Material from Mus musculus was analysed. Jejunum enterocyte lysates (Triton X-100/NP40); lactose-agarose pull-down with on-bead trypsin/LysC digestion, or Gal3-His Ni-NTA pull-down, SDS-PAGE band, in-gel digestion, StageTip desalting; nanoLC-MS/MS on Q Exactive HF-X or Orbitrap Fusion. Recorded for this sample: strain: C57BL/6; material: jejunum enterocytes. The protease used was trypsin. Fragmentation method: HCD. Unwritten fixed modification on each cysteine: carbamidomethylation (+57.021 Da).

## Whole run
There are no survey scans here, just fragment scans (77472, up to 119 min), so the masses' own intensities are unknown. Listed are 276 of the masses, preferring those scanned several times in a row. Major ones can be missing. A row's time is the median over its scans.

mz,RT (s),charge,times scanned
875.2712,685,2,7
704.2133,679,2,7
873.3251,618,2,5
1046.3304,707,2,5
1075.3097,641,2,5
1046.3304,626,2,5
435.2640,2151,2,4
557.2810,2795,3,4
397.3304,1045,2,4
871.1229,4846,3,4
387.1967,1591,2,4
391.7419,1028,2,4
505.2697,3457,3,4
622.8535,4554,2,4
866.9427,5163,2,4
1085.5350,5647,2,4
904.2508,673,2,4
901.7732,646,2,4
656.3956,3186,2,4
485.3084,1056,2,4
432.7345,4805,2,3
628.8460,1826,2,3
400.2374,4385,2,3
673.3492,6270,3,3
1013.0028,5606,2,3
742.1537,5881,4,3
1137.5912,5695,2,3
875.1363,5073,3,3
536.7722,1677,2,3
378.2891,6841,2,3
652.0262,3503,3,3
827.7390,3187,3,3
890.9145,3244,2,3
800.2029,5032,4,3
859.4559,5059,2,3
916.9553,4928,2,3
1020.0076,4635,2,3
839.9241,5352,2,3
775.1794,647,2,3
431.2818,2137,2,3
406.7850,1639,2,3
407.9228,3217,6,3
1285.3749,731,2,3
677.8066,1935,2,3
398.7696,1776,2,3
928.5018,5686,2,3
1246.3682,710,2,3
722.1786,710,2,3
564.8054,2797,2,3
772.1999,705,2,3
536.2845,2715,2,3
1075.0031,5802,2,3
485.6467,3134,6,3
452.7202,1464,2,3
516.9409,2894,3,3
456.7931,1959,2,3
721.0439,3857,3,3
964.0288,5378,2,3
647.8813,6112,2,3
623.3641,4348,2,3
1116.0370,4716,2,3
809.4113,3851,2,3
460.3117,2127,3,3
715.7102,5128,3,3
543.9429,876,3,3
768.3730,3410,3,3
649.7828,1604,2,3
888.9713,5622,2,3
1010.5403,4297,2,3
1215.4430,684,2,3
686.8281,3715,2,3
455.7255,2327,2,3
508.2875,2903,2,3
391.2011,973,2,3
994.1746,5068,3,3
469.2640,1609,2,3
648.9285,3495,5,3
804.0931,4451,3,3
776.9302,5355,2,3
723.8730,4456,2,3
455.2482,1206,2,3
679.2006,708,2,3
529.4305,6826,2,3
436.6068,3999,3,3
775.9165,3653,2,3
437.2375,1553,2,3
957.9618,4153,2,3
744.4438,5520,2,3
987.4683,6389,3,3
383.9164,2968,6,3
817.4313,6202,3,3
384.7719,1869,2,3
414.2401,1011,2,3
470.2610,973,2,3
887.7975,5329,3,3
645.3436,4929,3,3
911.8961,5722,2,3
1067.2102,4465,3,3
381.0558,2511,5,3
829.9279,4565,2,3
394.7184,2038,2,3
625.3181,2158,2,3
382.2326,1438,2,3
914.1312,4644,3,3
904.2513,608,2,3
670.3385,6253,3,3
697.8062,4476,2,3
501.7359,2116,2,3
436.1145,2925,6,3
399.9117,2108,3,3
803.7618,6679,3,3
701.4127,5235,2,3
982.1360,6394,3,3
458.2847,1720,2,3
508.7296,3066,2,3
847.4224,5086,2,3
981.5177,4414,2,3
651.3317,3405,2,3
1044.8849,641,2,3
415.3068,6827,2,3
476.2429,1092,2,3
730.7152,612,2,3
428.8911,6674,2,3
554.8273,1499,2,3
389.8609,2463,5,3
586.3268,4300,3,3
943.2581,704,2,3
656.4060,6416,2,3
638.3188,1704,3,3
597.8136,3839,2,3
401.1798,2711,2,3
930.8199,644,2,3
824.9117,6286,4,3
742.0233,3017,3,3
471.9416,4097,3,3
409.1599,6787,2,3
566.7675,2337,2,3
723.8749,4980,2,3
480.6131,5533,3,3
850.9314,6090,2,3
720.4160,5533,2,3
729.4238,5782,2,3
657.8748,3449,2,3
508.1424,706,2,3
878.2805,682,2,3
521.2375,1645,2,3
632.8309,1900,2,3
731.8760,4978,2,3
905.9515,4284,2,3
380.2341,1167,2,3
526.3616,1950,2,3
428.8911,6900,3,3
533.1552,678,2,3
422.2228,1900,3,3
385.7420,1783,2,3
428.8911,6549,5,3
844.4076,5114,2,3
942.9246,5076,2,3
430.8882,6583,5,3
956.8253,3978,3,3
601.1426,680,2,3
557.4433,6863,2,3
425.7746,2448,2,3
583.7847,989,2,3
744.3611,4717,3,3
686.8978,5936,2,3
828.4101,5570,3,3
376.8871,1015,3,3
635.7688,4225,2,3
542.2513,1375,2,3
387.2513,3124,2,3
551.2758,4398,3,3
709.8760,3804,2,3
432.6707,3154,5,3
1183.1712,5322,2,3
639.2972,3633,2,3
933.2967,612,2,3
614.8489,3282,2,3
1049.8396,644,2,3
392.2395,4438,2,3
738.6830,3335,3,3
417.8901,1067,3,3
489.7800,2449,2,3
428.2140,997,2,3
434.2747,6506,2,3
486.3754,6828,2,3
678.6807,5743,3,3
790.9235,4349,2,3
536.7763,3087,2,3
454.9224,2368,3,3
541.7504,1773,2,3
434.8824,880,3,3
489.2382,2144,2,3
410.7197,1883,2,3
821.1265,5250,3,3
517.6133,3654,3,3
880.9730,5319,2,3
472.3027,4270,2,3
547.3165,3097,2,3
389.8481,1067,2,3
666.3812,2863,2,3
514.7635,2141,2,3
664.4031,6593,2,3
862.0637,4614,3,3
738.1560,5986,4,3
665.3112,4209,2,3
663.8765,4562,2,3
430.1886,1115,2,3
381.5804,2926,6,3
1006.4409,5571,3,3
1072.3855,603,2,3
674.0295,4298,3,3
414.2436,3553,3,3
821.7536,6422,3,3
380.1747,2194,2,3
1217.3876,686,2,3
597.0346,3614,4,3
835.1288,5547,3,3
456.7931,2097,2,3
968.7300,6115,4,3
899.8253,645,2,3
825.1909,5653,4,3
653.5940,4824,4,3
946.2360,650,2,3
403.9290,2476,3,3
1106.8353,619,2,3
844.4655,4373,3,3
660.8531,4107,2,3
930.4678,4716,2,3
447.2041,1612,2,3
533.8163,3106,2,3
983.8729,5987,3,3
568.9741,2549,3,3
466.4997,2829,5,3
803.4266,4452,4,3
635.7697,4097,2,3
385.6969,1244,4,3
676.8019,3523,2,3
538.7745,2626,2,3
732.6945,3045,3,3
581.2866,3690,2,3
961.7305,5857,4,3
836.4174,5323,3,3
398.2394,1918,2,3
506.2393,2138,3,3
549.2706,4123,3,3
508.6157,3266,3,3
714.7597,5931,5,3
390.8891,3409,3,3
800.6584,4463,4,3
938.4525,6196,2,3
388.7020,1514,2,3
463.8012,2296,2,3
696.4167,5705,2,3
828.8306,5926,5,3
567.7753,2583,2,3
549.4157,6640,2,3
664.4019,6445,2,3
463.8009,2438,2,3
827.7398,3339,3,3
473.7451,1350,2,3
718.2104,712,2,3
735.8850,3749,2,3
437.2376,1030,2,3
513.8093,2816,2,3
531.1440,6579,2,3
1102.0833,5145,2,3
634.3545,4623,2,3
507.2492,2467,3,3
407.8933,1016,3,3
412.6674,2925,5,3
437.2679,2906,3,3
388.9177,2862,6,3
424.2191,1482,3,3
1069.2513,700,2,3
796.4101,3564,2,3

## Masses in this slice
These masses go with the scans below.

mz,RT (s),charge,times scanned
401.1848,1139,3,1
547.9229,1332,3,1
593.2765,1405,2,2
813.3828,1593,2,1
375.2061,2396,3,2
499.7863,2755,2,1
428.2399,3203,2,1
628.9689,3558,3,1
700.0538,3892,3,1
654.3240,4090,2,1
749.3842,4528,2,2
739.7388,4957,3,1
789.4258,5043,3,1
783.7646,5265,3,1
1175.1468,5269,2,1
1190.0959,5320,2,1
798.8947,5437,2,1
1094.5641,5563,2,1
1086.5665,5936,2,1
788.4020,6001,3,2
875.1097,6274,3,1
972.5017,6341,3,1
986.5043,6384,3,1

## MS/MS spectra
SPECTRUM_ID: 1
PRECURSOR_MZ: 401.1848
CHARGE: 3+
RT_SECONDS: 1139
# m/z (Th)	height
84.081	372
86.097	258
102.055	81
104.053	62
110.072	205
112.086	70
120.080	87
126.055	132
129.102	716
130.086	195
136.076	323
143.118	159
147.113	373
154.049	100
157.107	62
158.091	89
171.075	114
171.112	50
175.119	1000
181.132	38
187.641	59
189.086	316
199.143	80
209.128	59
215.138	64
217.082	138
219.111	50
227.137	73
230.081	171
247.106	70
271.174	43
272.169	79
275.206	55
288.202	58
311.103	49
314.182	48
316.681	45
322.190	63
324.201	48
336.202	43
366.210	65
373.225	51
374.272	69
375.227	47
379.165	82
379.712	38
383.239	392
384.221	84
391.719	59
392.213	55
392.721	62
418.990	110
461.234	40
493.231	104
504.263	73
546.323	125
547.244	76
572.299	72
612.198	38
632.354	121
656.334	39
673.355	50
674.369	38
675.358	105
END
Peak assignments: Imm-K-17 84.08, Imm-E 102.06, Imm-M 104.05, y1-18 129.10, y1-17 130.09, Imm-Y 136.08, y1 147.11, y3^2 187.64, a2 189.09, b2 217.08, y2 275.21, y3 374.27, y8-64^2 461.23, y8^2 493.23, y5 546.32, y6 675.36
ID: SEYM(+15.99)EGDVKK (0.99)

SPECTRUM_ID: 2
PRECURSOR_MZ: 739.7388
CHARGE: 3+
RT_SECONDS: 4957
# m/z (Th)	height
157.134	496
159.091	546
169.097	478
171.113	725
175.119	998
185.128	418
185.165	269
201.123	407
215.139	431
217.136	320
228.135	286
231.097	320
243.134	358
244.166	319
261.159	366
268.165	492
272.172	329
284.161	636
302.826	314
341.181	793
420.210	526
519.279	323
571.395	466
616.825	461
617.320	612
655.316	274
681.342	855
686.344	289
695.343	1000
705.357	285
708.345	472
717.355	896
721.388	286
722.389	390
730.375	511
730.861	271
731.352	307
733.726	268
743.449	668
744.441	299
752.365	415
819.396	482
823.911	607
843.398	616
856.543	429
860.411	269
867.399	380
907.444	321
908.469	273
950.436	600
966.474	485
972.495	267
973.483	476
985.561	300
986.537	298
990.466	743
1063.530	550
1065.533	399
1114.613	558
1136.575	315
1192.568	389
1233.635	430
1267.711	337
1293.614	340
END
Peak assignments: y1 175.12, int YLIE 519.28, y5 571.40, b10^2 616.83, b11^2 681.34, p-18^3 733.73, y7 743.45, b14^2 823.91, b7-17 860.41, b8-18 972.50, b8-17 973.48, y9 985.56, b17^2 986.54, y10 1114.61
ID: RRQESGYLIEEIGDVLLAR (0.90)
Probable second peptide in the scan: MIPAVVDGEFFPR (2+, m/z 739.38): y2 272.17, y7 867.40, y8 966.47, y9 1065.53, y10 1136.58, y11 1233.64

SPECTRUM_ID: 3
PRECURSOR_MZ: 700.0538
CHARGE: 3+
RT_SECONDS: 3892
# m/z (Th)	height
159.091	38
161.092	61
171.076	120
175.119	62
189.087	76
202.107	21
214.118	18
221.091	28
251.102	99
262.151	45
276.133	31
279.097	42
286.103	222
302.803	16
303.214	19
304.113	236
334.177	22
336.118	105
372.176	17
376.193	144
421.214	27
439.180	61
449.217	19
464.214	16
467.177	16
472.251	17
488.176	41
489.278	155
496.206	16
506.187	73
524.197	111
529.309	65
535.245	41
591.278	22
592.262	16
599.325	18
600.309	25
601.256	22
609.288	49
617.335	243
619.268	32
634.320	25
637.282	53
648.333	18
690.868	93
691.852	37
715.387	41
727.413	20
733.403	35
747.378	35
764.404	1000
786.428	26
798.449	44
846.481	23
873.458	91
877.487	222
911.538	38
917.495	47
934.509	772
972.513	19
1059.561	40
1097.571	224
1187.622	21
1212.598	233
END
Peak assignments: Imm-W 159.09, y1 175.12, y2 303.21, y4 529.31, y5 715.39, b6 727.41, y6 786.43, b7 798.45, y7 873.46, b8 911.54, y8 972.51, y9 1059.56, y10 1187.62
ID: KLAEWVAIQSVSAWPEKR (0.90)
Probable second peptide in the scan: STDYGIFQINSR (2+, m/z 700.84): b2 189.09, y2 262.15, b3 304.11, y3 376.19, b4 467.18, y4 489.28, b5 524.20, y5 617.34, b6 637.28, y6 764.40, y7 877.49, y8 934.51, y9 1097.57, y10 1212.60

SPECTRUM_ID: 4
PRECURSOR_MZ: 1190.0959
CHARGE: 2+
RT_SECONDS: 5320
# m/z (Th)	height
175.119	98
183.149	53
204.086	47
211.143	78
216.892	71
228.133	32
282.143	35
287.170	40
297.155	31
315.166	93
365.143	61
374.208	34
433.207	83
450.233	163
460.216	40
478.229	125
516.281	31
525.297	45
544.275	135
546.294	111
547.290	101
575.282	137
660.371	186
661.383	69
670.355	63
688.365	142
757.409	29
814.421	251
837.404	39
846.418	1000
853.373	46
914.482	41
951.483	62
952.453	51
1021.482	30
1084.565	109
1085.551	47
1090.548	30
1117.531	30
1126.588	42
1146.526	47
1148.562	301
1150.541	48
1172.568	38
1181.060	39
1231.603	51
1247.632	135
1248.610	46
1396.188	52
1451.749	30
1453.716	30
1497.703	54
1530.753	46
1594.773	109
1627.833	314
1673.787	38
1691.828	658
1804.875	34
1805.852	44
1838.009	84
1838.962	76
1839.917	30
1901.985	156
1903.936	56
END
Peak assignments: y1 175.12, int LP-28 183.15, int LP 211.14, int GGL 228.13, int PPS 282.14, int SGGL 315.17, b4 365.14, a5 450.23, b5-18 460.22, b5 478.23, int PPSYV 544.28, a6 547.29, b6 575.28, a7 660.37, b7-18 670.36, b7 688.37, y15-64^2 814.42, y15-18^2 837.40, y15^2 846.42, y7 853.37, y17^2 951.48, y10-64 1084.57, y10 1148.56, y11 1247.63, y14 1594.77, y15-64 1627.83, y15 1691.83, y17 1901.99
ID: YSGGLPLPPSYVPVVM(+15.99)SELSDR (0.99)

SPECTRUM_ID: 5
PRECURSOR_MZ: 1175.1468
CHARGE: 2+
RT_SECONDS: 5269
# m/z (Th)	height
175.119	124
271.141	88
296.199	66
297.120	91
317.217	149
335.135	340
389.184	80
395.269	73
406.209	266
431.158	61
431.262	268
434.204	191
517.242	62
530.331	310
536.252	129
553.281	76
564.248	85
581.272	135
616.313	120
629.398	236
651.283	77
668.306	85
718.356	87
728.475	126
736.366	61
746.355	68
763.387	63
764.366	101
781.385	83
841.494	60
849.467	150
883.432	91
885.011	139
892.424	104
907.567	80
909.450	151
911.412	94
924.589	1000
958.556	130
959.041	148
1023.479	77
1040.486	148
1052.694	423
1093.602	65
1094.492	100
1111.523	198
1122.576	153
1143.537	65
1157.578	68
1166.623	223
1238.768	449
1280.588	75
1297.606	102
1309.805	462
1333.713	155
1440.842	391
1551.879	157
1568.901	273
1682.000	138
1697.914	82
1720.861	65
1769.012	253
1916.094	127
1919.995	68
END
Peak assignments: int GNV 271.14, int PVV 296.20, y3 317.22, b3 335.14, int PVVV 395.27, a4 406.21, y4 431.26, b4 434.20, y5 530.33, a5 553.28, b5-17 564.25, b5 581.27, y6 629.40, b6-17 651.28, b6 668.31, y7 728.48, b7-18 763.39, b7-17 764.37, b7 781.39, y15^2 841.49, y16^2 885.01, b8-17 892.42, y9-17 907.57, b8 909.45, y9 924.59, y17^2 958.56, b9 1040.49, y10 1052.69, y20^2 1093.60, b10-17 1094.49, b10 1111.52, p-17^2 1166.62, y11 1238.77, b11-17 1280.59, b11 1297.61, y12 1309.81, y13 1440.84, y14-17 1551.88, y14 1568.90, y15 1682.00, y16 1769.01, y17 1916.09
ID: YGNVFSLQMAWKPVVVVNGLK (0.99)

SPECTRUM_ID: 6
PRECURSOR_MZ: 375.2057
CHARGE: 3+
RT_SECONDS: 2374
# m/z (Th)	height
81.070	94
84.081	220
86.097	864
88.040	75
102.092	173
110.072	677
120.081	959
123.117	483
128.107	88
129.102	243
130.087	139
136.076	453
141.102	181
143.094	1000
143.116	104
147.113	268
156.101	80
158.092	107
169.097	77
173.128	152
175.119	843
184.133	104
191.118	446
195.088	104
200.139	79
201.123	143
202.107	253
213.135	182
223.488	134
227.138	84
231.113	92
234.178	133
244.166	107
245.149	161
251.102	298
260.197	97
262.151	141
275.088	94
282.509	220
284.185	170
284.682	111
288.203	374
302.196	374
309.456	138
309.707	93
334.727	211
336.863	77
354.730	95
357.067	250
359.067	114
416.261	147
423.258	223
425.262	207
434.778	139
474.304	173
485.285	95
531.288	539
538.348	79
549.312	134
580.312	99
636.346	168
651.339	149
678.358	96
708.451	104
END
Peak assignments: Imm-L/I 86.10, a1 88.04, Imm-H 110.07, Imm-Y 136.08, y1-17 158.09, y1 175.12, y3^2 213.14, a2 251.10, y7^3 282.51, y2 288.20, y8^3 336.86, y6^2 354.73, y7^2 423.26, y3 425.26, y4 538.35, y6 708.45
ID: DYHGLIHIR (0.99)

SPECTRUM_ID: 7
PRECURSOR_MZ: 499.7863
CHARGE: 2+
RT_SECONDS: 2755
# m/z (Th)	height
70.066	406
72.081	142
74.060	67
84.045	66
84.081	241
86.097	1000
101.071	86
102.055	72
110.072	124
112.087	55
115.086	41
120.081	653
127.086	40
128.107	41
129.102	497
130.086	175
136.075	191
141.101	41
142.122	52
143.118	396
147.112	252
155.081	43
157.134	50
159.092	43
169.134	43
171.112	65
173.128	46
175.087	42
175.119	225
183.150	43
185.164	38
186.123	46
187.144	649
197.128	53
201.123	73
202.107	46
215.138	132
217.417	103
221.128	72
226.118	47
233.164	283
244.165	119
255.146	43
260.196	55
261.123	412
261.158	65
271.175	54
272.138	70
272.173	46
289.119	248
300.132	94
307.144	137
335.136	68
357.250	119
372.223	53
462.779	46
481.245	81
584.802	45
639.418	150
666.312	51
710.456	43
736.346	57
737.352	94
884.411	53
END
Peak assignments: Imm-P 70.07, Imm-K-17 84.08, Imm-L/I 86.10, Imm-F 120.08, y1-18 129.10, y1-17 130.09, y1 147.11, int APG 226.12, y2 260.20, a2 261.12, b2 289.12, y3 357.25, y6 639.42, y7 710.46
ID: (+26.02)-DFAPGKPLK (0.45)

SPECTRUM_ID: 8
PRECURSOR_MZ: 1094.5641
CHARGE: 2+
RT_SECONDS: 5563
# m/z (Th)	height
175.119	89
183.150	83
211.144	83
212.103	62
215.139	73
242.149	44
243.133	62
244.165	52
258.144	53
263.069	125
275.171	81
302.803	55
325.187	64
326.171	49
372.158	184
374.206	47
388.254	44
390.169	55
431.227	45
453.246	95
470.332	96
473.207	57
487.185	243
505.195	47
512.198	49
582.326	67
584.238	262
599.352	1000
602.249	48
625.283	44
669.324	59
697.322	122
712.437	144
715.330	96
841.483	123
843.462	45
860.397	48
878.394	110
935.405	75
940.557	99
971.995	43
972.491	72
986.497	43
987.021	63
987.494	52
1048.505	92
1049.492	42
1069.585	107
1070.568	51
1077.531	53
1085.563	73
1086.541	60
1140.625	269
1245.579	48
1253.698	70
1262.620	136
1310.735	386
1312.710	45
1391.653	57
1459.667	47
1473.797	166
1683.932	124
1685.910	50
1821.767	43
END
Peak assignments: int PL-28 183.15, int PL 211.14, int PN 212.10, a2 215.14, int IQ 242.15, b2 243.13, y2-17 258.14, int M(+15.99)D 263.07, y2 275.17, int IPN 325.19, b3-64 326.17, b3-18 372.16, int PLY 374.21, y3 388.25, b3 390.17, int PLYG 431.23, int PNIQ 453.25, int IM(+15.99)DP 473.21, b4-18 487.19, b4 505.20, y5-17 582.33, b5-18 584.24, y5 599.35, b5 602.25, b6-18 697.32, y6 712.44, b6 715.33, y7 841.48, b7-18 860.40, b7 878.39, b8 935.41, y8 940.56, b9 1048.51, y9 1069.59, p-18^2 1085.56, y10 1140.63, y11 1253.70, y12 1310.74, y13 1473.80, y15 1683.93
ID: EIM(+15.99)DPLYGIAEVEIPNIQK (0.99)

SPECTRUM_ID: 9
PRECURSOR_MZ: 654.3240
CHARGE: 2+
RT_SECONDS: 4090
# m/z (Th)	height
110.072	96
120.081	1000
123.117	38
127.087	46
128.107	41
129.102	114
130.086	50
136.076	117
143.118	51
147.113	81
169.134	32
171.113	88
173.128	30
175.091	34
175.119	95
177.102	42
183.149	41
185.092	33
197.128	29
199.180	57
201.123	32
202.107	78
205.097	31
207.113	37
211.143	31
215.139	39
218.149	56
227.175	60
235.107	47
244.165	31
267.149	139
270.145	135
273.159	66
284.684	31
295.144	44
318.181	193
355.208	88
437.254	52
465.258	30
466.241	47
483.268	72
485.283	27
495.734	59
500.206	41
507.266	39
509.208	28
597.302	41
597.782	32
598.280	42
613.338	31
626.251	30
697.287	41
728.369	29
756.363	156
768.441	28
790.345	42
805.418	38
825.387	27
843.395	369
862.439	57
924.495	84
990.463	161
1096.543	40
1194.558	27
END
Peak assignments: Imm-H 110.07, Imm-F 120.08, y1-18 129.10, y1-17 130.09, a2 143.12, y1 147.11, b2 171.11, int GF-28 177.10, y2-17 201.12, int GF 205.10, int FS-28 207.11, y2 218.15, int FS 235.11, int FF-28 267.15, int FF 295.14, b3 318.18, y3 355.21, y4-18 465.26, y4-17 466.24, y4 483.27, y9^2 495.73, y11^2 597.78, y11^2+i 598.28, y7 756.36, b8 825.39, y8 843.40, y9 990.46, y11 1194.56
ID: LGFFSTGDQHAK (0.99)

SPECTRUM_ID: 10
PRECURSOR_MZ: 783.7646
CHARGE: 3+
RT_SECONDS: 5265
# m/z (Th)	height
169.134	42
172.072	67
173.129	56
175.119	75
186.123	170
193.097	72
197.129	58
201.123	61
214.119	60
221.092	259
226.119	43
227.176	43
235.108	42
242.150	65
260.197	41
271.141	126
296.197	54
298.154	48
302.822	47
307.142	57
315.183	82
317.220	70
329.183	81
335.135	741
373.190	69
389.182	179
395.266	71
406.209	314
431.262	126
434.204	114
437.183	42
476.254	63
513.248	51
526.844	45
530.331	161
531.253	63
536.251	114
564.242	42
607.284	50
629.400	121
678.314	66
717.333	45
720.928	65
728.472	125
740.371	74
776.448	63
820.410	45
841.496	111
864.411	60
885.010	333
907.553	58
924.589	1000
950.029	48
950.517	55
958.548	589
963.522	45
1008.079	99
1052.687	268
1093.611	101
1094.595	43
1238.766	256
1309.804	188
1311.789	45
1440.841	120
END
The same neutral mass as scan 5, at another charge and at about the same time. Shared peaks include that scan's y10, y11, y12, y13, y15^2, y16^2, y17^2 and y20^2.
Peak assignments: int PV-28 169.13, int GN 172.07, int SL-28 173.13, int NV-28 186.12, a2 193.10, int PV 197.13, int SL 201.12, int NV 214.12, b2 221.09, int FS 235.11, int LQ 242.15, y2 260.20, int GNV 271.14, int PVV 296.20, a3 307.14, int WK 315.18, y3 317.22, int SLQ 329.18, b3 335.14, int LQM 373.19, int PVVV 395.27, a4 406.21, y4 431.26, b4 434.20, int FSLQ 476.25, y10^2 526.84, y5 530.33, b5-17 564.24, y6 629.40, y13^2 720.93, y7 728.47, y14-17^2 776.45, y15^2 841.50, y16^2 885.01, y9-17 907.55, y9 924.59, y17-17^2 950.03, y17^2 958.55, y18^2 1008.08, y10 1052.69, y20^2 1093.61, y11 1238.77, y12 1309.80, y13 1440.84
ID: YGNVFSLQMAWKPVVVVNGLK (0.99)

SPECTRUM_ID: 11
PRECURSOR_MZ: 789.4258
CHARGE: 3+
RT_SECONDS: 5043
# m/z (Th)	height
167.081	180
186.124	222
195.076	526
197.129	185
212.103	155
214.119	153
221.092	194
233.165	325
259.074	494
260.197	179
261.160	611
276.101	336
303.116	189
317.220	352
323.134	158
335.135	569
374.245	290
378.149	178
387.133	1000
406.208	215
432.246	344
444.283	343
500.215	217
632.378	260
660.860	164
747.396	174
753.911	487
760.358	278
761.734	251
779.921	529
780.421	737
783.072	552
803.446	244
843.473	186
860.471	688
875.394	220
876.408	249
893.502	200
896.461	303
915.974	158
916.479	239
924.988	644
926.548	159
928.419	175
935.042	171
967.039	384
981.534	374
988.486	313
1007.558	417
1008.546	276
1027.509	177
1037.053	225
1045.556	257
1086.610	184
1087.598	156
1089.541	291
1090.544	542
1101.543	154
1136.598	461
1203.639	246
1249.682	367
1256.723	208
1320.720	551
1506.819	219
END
Relative to scan 5, the neutral mass is about 16.98 Da heavier. The peaks in common include scan 5's b3 and y3. Moved by the same mass, divided by the ion's charge: scan 5's y16^2 to 893.50, y17^2 to 967.04.
Peak assignments: b2 221.09, y2 260.20, y3 317.22, b3 335.14, y4 432.25, y16^2 893.50, y17-64^2 935.04, y17^2 967.04, y18-18^2 1007.56
ID: YGNVFSLQM(+15.99)AWKPVVVVN(+0.98)GLK (0.65); alternatively YGNVFSLQMAW(+15.99)KPVVVVN(+0.98)GLK (0.15)

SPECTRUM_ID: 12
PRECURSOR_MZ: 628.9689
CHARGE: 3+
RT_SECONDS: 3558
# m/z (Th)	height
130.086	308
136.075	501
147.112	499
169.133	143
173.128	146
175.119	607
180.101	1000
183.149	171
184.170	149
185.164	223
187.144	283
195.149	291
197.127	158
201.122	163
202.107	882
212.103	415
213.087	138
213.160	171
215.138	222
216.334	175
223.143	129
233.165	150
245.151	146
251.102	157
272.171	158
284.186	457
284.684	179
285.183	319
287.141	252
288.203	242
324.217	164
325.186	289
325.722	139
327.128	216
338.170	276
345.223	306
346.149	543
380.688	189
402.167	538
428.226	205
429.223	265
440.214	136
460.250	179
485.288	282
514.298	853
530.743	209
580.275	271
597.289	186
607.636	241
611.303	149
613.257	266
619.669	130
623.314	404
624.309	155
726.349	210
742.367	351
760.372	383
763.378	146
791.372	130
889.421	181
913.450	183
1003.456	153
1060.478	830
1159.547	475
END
Peak assignments: Imm-Y 136.08, y1 175.12, b2-64 223.14, b2 287.14, int PNI 325.19, int DPN 327.13, b3-64 338.17, y3 345.22, y6^2 380.69, b3 402.17, int DPNI 440.21, y4 460.25, y9^2 530.74, y10^2 580.28, p-64^3 607.64, y5 623.31, b6 726.35, y13^2 742.37, y6 760.37, y14-17^2 791.37, y7 889.42, y8 1003.46, y9 1060.48, y10 1159.55
ID: (+26.02)-IM(+15.99)DPNIVGNEHYDVAR (0.90)

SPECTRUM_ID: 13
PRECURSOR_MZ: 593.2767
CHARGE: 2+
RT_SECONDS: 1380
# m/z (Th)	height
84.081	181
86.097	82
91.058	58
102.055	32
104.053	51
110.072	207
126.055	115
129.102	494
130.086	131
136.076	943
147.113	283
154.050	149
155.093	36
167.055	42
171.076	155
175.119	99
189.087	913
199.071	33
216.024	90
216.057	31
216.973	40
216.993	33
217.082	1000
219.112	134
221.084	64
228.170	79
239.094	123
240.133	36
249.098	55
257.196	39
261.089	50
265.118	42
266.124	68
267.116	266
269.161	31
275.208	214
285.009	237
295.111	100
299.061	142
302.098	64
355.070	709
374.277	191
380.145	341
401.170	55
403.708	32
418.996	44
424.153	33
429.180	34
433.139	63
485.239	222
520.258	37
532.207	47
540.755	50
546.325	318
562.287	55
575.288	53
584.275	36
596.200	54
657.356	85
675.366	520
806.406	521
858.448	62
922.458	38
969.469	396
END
Relative to scan 1, the neutral mass is about 15.99 Da lighter. Recurring here: scan 1's b2, y1, y2, y3, y5 and y6. Shifted by that mass, divided by the ion's charge: scan 1's y8^2 to 485.24.
Peak assignments: Imm-K-17 84.08, Imm-E 102.06, Imm-M 104.05, y1-18 129.10, y1-17 130.09, Imm-Y 136.08, y1 147.11, a2 189.09, b2-18 199.07, b2 217.08, int VK 228.17, y2-18 257.20, int ME 261.09, int YM-28 267.12, y2 275.21, int YM 295.11, int EGD 302.10, y3 374.28, b3 380.15, int EGDV 401.17, y7^2 403.71, int EYM 424.15, int MEGD 433.14, y8^2 485.24, y9-18^2 540.76, y5 546.33, p-18^2 584.28, y6-18 657.36, y6 675.37, y7 806.41, y8 969.47
ID: SEYMEGDVKK (0.99)

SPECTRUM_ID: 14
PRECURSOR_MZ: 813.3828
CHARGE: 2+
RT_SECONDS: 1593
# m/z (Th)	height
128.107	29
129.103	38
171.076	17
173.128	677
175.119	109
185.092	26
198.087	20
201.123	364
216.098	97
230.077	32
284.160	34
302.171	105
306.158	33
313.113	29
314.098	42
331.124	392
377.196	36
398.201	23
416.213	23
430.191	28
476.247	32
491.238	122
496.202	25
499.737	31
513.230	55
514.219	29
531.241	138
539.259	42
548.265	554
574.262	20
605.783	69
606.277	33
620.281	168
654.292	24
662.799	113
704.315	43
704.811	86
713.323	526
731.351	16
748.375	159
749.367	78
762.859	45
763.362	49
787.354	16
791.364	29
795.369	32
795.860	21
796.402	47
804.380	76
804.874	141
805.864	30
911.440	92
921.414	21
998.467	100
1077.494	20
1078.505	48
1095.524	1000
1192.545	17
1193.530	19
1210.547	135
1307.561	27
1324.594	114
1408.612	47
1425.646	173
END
Peak assignments: a2 173.13, y1 175.12, int PS 185.09, int TN-18 198.09, b2 201.12, int TN 216.10, int ND 230.08, b3-18 284.16, b3 302.17, y2 306.16, int TND-18 313.11, int TND 331.12, y3 377.20, b4-18 398.20, b4 416.21, int VTND 430.19, int PSYK 476.25, y4 491.24, y8^2 499.74, b5-18 513.23, b5 531.24, y9-18^2 539.26, y9^2 548.27, y10^2 605.78, y5 620.28, y11-17^2 654.29, y11^2 662.80, y12-18^2 704.32, y12-17^2 704.81, y12^2 713.32, y6-17 731.35, y6 748.38, y13^2 762.86, y13^2+i 763.36, p-18^2 804.38, p-17^2 804.87, y7 911.44, y8 998.47, y9-17 1078.51, y9 1095.52, y10-18 1192.55, y10-17 1193.53, y10 1210.55, y11-17 1307.56, y11 1324.59, y12-17 1408.61, y12 1425.65
ID: TVTNDPSYKENAMR (0.99)

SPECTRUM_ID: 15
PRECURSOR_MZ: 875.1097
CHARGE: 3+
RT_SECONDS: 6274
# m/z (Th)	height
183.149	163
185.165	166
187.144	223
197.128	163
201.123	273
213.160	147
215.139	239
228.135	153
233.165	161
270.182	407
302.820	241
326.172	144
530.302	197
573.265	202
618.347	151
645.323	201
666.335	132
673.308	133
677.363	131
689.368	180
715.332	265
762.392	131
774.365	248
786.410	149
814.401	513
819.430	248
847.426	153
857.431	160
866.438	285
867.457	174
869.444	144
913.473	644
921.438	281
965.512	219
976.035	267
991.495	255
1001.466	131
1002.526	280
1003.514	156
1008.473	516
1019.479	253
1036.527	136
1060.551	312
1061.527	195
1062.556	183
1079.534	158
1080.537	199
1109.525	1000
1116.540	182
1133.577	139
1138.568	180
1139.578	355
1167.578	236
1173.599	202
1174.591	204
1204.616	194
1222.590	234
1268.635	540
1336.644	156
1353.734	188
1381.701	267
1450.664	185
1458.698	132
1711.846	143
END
Peak assignments: y4 530.30, y5 645.32, b7 715.33, y6 774.37, a8 786.41, b8 814.40, y14-17^2 847.43, p-17^3 869.44, b9 913.47, y7 921.44, y17-18^2 1002.53, y8 1008.47, b10 1060.55, y9 1109.53, b11 1173.60, y10-18 1204.62, y10 1222.59, y11 1336.64, y12 1450.66
ID: GRSDADLVVFLNNLTSFEDQLNR (0.99)

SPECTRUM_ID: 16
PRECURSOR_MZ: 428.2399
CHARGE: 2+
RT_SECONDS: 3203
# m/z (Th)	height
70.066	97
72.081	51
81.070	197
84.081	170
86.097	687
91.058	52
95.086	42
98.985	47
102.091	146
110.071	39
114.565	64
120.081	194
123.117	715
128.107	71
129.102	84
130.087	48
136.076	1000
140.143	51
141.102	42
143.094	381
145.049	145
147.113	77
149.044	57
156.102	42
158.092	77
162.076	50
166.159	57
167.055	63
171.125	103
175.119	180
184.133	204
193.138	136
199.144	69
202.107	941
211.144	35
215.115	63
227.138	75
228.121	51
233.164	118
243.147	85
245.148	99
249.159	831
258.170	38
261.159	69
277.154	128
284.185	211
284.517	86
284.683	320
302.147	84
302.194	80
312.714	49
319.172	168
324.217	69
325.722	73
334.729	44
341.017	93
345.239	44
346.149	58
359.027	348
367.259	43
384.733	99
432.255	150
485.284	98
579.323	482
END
Peak assignments: Imm-L/I 86.10, Imm-F 120.08, Imm-Y 136.08, y1-17 158.09, y1 175.12, y2-17 215.12, a2 249.16, b2 277.15, y3-17 302.15, y3 319.17, y4 432.26, y5 579.32
ID: YIFLSGR (0.98)

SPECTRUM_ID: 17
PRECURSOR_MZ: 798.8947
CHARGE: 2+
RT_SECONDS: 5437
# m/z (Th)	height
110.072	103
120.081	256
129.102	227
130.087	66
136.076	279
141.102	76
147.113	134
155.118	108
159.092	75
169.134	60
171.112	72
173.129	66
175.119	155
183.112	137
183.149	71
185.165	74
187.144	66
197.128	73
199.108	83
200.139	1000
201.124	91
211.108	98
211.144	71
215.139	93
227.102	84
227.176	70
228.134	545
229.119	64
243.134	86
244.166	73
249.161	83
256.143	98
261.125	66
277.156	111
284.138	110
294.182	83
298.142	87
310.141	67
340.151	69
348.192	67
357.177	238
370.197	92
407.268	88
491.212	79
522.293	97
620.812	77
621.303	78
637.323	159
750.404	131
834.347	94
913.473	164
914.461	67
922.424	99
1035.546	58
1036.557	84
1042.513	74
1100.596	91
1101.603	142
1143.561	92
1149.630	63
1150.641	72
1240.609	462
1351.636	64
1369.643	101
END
Peak assignments: Imm-F 120.08, y1-18 129.10, y1-17 130.09, Imm-Y 136.08, y1 147.11, int PT-28 171.11, int PT 199.11, a2 200.14, int ID-28 201.12, b2-17 211.11, int IE-28 215.14, int EP 227.10, b2 228.13, int ID 229.12, int IE 243.13, y2-17 277.16, y2 294.18, b3-17 340.15, b3 357.18, y3 407.27, int PTEY 491.21, y4 522.29, y10^2 620.81, y5 637.32, y6 750.40, y7 913.47, y8 1042.51, y9 1143.56, y10 1240.61, y11-18 1351.64, y11 1369.64
ID: NIEPTEYIDDLFK (0.99)

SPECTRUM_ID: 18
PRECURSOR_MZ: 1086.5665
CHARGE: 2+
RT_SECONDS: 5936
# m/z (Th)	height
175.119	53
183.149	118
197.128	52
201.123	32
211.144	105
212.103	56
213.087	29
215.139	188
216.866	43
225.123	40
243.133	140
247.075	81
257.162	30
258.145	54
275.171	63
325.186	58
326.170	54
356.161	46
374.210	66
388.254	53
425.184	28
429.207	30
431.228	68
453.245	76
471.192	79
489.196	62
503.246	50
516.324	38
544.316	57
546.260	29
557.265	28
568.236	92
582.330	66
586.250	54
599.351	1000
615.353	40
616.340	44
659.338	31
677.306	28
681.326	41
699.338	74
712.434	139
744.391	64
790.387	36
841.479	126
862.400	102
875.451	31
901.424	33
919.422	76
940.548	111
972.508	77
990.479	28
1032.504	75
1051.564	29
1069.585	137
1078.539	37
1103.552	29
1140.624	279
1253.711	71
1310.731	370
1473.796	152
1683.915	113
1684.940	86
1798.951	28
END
Relative to scan 8, this peptide measures about 16.00 Da lighter. Recurring here: that scan's y7, y8, y9, y10, y11, y12, y13 and y15. Moved by the same mass: that scan's b4 to 489.20, b5 to 586.25, b6 to 699.34, b7 to 862.40, b8 to 919.42.
Peak assignments: int PL-28 183.15, int PL 211.14, int PN 212.10, int DP 213.09, a2 215.14, b2-18 225.12, b2 243.13, int MD 247.08, y2-18 257.16, y2-17 258.15, y2 275.17, int IPN 325.19, int DPL 326.17, b3-18 356.16, int PLY 374.21, y3 388.25, int PLYG 431.23, int PNIQ 453.25, b4-18 471.19, b4 489.20, int PLYGI 544.32, b5-18 568.24, y5-17 582.33, b5 586.25, y5 599.35, int PLYGIA 615.35, b6-18 681.33, b6 699.34, y6 712.43, y7 841.48, b7 862.40, b8-18 901.42, b8 919.42, y8 940.55, b9 1032.50, y9-18 1051.56, y9 1069.59, b10 1103.55, y10 1140.62, y11 1253.71, y12 1310.73, y13 1473.80, y15 1683.92, y16 1798.95
ID: EIMDPLYGIAEVEIPNIQK (0.99)

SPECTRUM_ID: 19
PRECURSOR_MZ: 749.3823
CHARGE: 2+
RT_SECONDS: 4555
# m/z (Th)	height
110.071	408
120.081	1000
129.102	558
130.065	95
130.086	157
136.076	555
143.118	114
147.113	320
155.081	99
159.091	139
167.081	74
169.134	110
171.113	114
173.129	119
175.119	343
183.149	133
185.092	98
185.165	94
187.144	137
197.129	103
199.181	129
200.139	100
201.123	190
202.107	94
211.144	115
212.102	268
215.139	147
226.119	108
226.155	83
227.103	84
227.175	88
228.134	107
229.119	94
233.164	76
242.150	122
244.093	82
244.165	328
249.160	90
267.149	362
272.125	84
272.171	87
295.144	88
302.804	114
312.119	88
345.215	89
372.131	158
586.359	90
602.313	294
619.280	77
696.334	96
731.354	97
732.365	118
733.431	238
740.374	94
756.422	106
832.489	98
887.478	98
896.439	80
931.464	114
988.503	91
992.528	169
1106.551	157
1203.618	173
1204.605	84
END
Peak assignments: Imm-F 120.08, y1-18 129.10, y1-17 130.09, y1 147.11, y2-18 226.16, y2 244.17, a2 267.15, b2 295.14, y3 345.22, int PNC 372.13, y5 586.36, y10^2 602.31, int PNCVFL 731.35, y6 733.43, p-18^2 740.37, y7 832.49, y8 992.53, y9 1106.55, y10 1203.62
ID: FFPNCVFLQTPK (0.99)

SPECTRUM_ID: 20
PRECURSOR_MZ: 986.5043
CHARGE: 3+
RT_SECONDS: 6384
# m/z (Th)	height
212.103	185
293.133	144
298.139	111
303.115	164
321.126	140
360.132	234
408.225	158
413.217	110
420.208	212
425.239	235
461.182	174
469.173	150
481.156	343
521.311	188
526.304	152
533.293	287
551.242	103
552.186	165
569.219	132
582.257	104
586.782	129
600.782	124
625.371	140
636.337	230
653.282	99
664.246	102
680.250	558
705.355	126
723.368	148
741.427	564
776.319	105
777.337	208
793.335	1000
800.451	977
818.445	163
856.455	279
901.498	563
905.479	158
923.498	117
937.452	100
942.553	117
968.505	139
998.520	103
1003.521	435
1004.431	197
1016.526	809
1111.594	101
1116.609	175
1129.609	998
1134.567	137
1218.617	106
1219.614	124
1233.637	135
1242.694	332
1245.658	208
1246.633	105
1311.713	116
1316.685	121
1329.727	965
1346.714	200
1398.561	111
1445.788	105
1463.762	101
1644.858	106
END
Peak assignments: int PN 212.10, a2 293.13, b2-18 303.12, b2 321.13, int CAQ 360.13, int PNPV 408.23, y4 420.21, int PVLD 425.24, b3 481.16, int PNPVL 521.31, y5 533.29, b4 552.19, int PNPVLD 636.34, b5 680.25, b6 793.34, y8 800.45, y9 901.50, y10-18 998.52, b8 1004.43, y10 1016.53, y11-18 1111.59, y11 1129.61, y12 1242.69, y13-18 1311.71, y13 1329.73, y16 1644.86
ID: (+26.02)-FM(+15.99)CAQLPNPVLDSISIIDTPGILSGEK (0.90)

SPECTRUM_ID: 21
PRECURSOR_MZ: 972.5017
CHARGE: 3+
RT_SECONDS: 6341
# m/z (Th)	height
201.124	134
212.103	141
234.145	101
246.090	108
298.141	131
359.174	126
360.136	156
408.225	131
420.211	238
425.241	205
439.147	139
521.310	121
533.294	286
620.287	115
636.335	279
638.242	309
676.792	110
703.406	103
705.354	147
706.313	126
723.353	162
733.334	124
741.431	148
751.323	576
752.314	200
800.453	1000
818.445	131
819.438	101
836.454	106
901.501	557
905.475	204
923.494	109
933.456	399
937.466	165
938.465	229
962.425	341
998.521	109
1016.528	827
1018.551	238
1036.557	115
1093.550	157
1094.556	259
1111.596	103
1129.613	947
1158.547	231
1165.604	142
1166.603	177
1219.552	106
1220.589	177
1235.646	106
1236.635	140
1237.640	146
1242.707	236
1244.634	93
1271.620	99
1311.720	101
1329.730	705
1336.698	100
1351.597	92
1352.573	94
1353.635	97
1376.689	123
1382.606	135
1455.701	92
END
Compared with scan 20, this peptide measures about 42.01 Da lighter. The peaks in common include that scan's y4, y5, y8, y9, y10, y11, y12 and y13. Shifted by that mass: that scan's b3 to 439.15, b5 to 638.24, b6 to 751.32, b8 to 962.43.
Peak assignments: int SI 201.12, int PN 212.10, int CAQ 360.14, int PNPV 408.23, y4 420.21, int PVLD 425.24, b3 439.15, int PNPVL 521.31, y5 533.29, int PNPVLD 636.34, b5 638.24, y7 703.41, b6 751.32, y8 800.45, y9 901.50, b8 962.43, y10-18 998.52, y10 1016.53, y11-18 1111.60, y11 1129.61, b10 1158.55, y12 1242.71, b11 1271.62, y13-18 1311.72, y13 1329.73
ID: FMCAQLPNPVLDSISIIDTPGILSGEK (0.99)

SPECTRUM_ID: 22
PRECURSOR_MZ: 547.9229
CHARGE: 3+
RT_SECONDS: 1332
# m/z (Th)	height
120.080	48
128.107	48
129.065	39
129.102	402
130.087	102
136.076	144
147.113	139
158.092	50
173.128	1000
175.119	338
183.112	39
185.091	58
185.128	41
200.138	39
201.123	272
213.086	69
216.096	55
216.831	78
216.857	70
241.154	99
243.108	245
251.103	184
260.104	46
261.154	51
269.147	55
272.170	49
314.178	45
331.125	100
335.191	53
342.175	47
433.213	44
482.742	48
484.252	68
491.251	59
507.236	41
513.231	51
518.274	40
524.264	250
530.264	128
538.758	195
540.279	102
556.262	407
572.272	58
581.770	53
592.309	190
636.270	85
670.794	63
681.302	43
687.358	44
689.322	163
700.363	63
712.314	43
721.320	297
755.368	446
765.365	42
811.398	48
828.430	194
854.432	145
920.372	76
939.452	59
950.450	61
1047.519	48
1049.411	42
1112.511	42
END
Against scan 14, the neutral mass is about 16.00 Da heavier. Recurring here: that scan's b2 and y1. Moved by the same mass, divided by the ion's charge: scan 14's y4 to 507.24, y5 to 636.27, y9^2 to 556.26, y11^2 to 670.79, y12^2 to 721.32.
Peak assignments: Imm-Y 136.08, y1-17 158.09, a2 173.13, y1 175.12, b2-18 183.11, b2 201.12, int TND 331.13, y4 507.24, b5-18 513.23, y9-64^2 524.26, y9^2 556.26, y5 636.27, y11^2 670.79, y12-64^2 689.32, y12-18^2 712.31, y12^2 721.32, y9-64 1047.52
ID: TVTNDPSYKENAM(+15.99)R (0.90)
Probable second peptide in the scan: GGQVYTTNTR (2+, m/z 548.77): b3 243.11, b4 342.18, y6 755.37, y7 854.43

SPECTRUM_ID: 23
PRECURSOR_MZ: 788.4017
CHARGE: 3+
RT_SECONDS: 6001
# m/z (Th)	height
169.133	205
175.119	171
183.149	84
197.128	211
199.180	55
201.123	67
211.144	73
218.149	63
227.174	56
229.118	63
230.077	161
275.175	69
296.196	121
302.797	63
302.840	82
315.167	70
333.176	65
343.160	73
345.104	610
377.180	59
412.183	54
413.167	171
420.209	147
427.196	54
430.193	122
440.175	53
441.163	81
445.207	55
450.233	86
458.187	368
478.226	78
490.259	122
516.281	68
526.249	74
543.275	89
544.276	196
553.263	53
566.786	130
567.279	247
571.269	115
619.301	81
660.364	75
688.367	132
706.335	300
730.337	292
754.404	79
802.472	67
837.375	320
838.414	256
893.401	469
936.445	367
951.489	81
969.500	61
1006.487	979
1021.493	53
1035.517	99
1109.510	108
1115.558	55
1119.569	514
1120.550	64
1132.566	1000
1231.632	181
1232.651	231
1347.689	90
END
Against scan 4, the neutral mass is about 15.99 Da lighter. Shared peaks include that scan's b5, b7 and y1. Shifted by that mass, divided by the ion's charge: scan 4's y7 to 837.38, y15^2 to 838.41.
Peak assignments: y1 175.12, int VPV 296.20, int SGGL 315.17, y3 377.18, int PPSY 445.21, a5 450.23, b5 478.23, y4 490.26, int PPSYV 544.28, y10^2 566.79, y5 619.30, b7 688.37, y6 706.34, y7 837.38, y15^2 838.41, y8 936.45, b10-18 951.49, b10 969.50, y9 1035.52, b11 1132.57, b12 1231.63
ID: YSGGLPLPPSYVPVVMSELSDR (0.99)

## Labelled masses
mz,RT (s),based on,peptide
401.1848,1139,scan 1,SEYM(+15.99)EGDVKK
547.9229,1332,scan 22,TVTNDPSYKENAM(+15.99)R
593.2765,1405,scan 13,SEYMEGDVKK
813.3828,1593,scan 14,TVTNDPSYKENAMR
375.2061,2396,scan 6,DYHGLIHIR
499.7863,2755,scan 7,(+26.02)-DFAPGKPLK (only a guess)
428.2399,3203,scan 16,YIFLSGR
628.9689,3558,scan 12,(+26.02)-IM(+15.99)DPNIVGNEHYDVAR
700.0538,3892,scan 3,KLAEWVAIQSVSAWPEKR
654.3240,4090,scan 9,LGFFSTGDQHAK
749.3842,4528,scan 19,FFPNCVFLQTPK
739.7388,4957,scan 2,RRQESGYLIEEIGDVLLAR
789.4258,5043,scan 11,YGNVFSLQM(+15.99)AWKPVVVVN(+0.98)GLK (uncertain)
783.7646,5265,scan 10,YGNVFSLQMAWKPVVVVNGLK
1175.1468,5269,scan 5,YGNVFSLQMAWKPVVVVNGLK
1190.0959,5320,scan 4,YSGGLPLPPSYVPVVM(+15.99)SELSDR
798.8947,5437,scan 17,NIEPTEYIDDLFK
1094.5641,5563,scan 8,EIM(+15.99)DPLYGIAEVEIPNIQK
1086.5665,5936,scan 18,EIMDPLYGIAEVEIPNIQK
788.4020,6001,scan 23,YSGGLPLPPSYVPVVMSELSDR
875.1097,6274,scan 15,GRSDADLVVFLNNLTSFEDQLNR
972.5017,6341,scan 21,FMCAQLPNPVLDSISIIDTPGILSGEK
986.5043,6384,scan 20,(+26.02)-FM(+15.99)CAQLPNPVLDSISIIDTPGILSGEK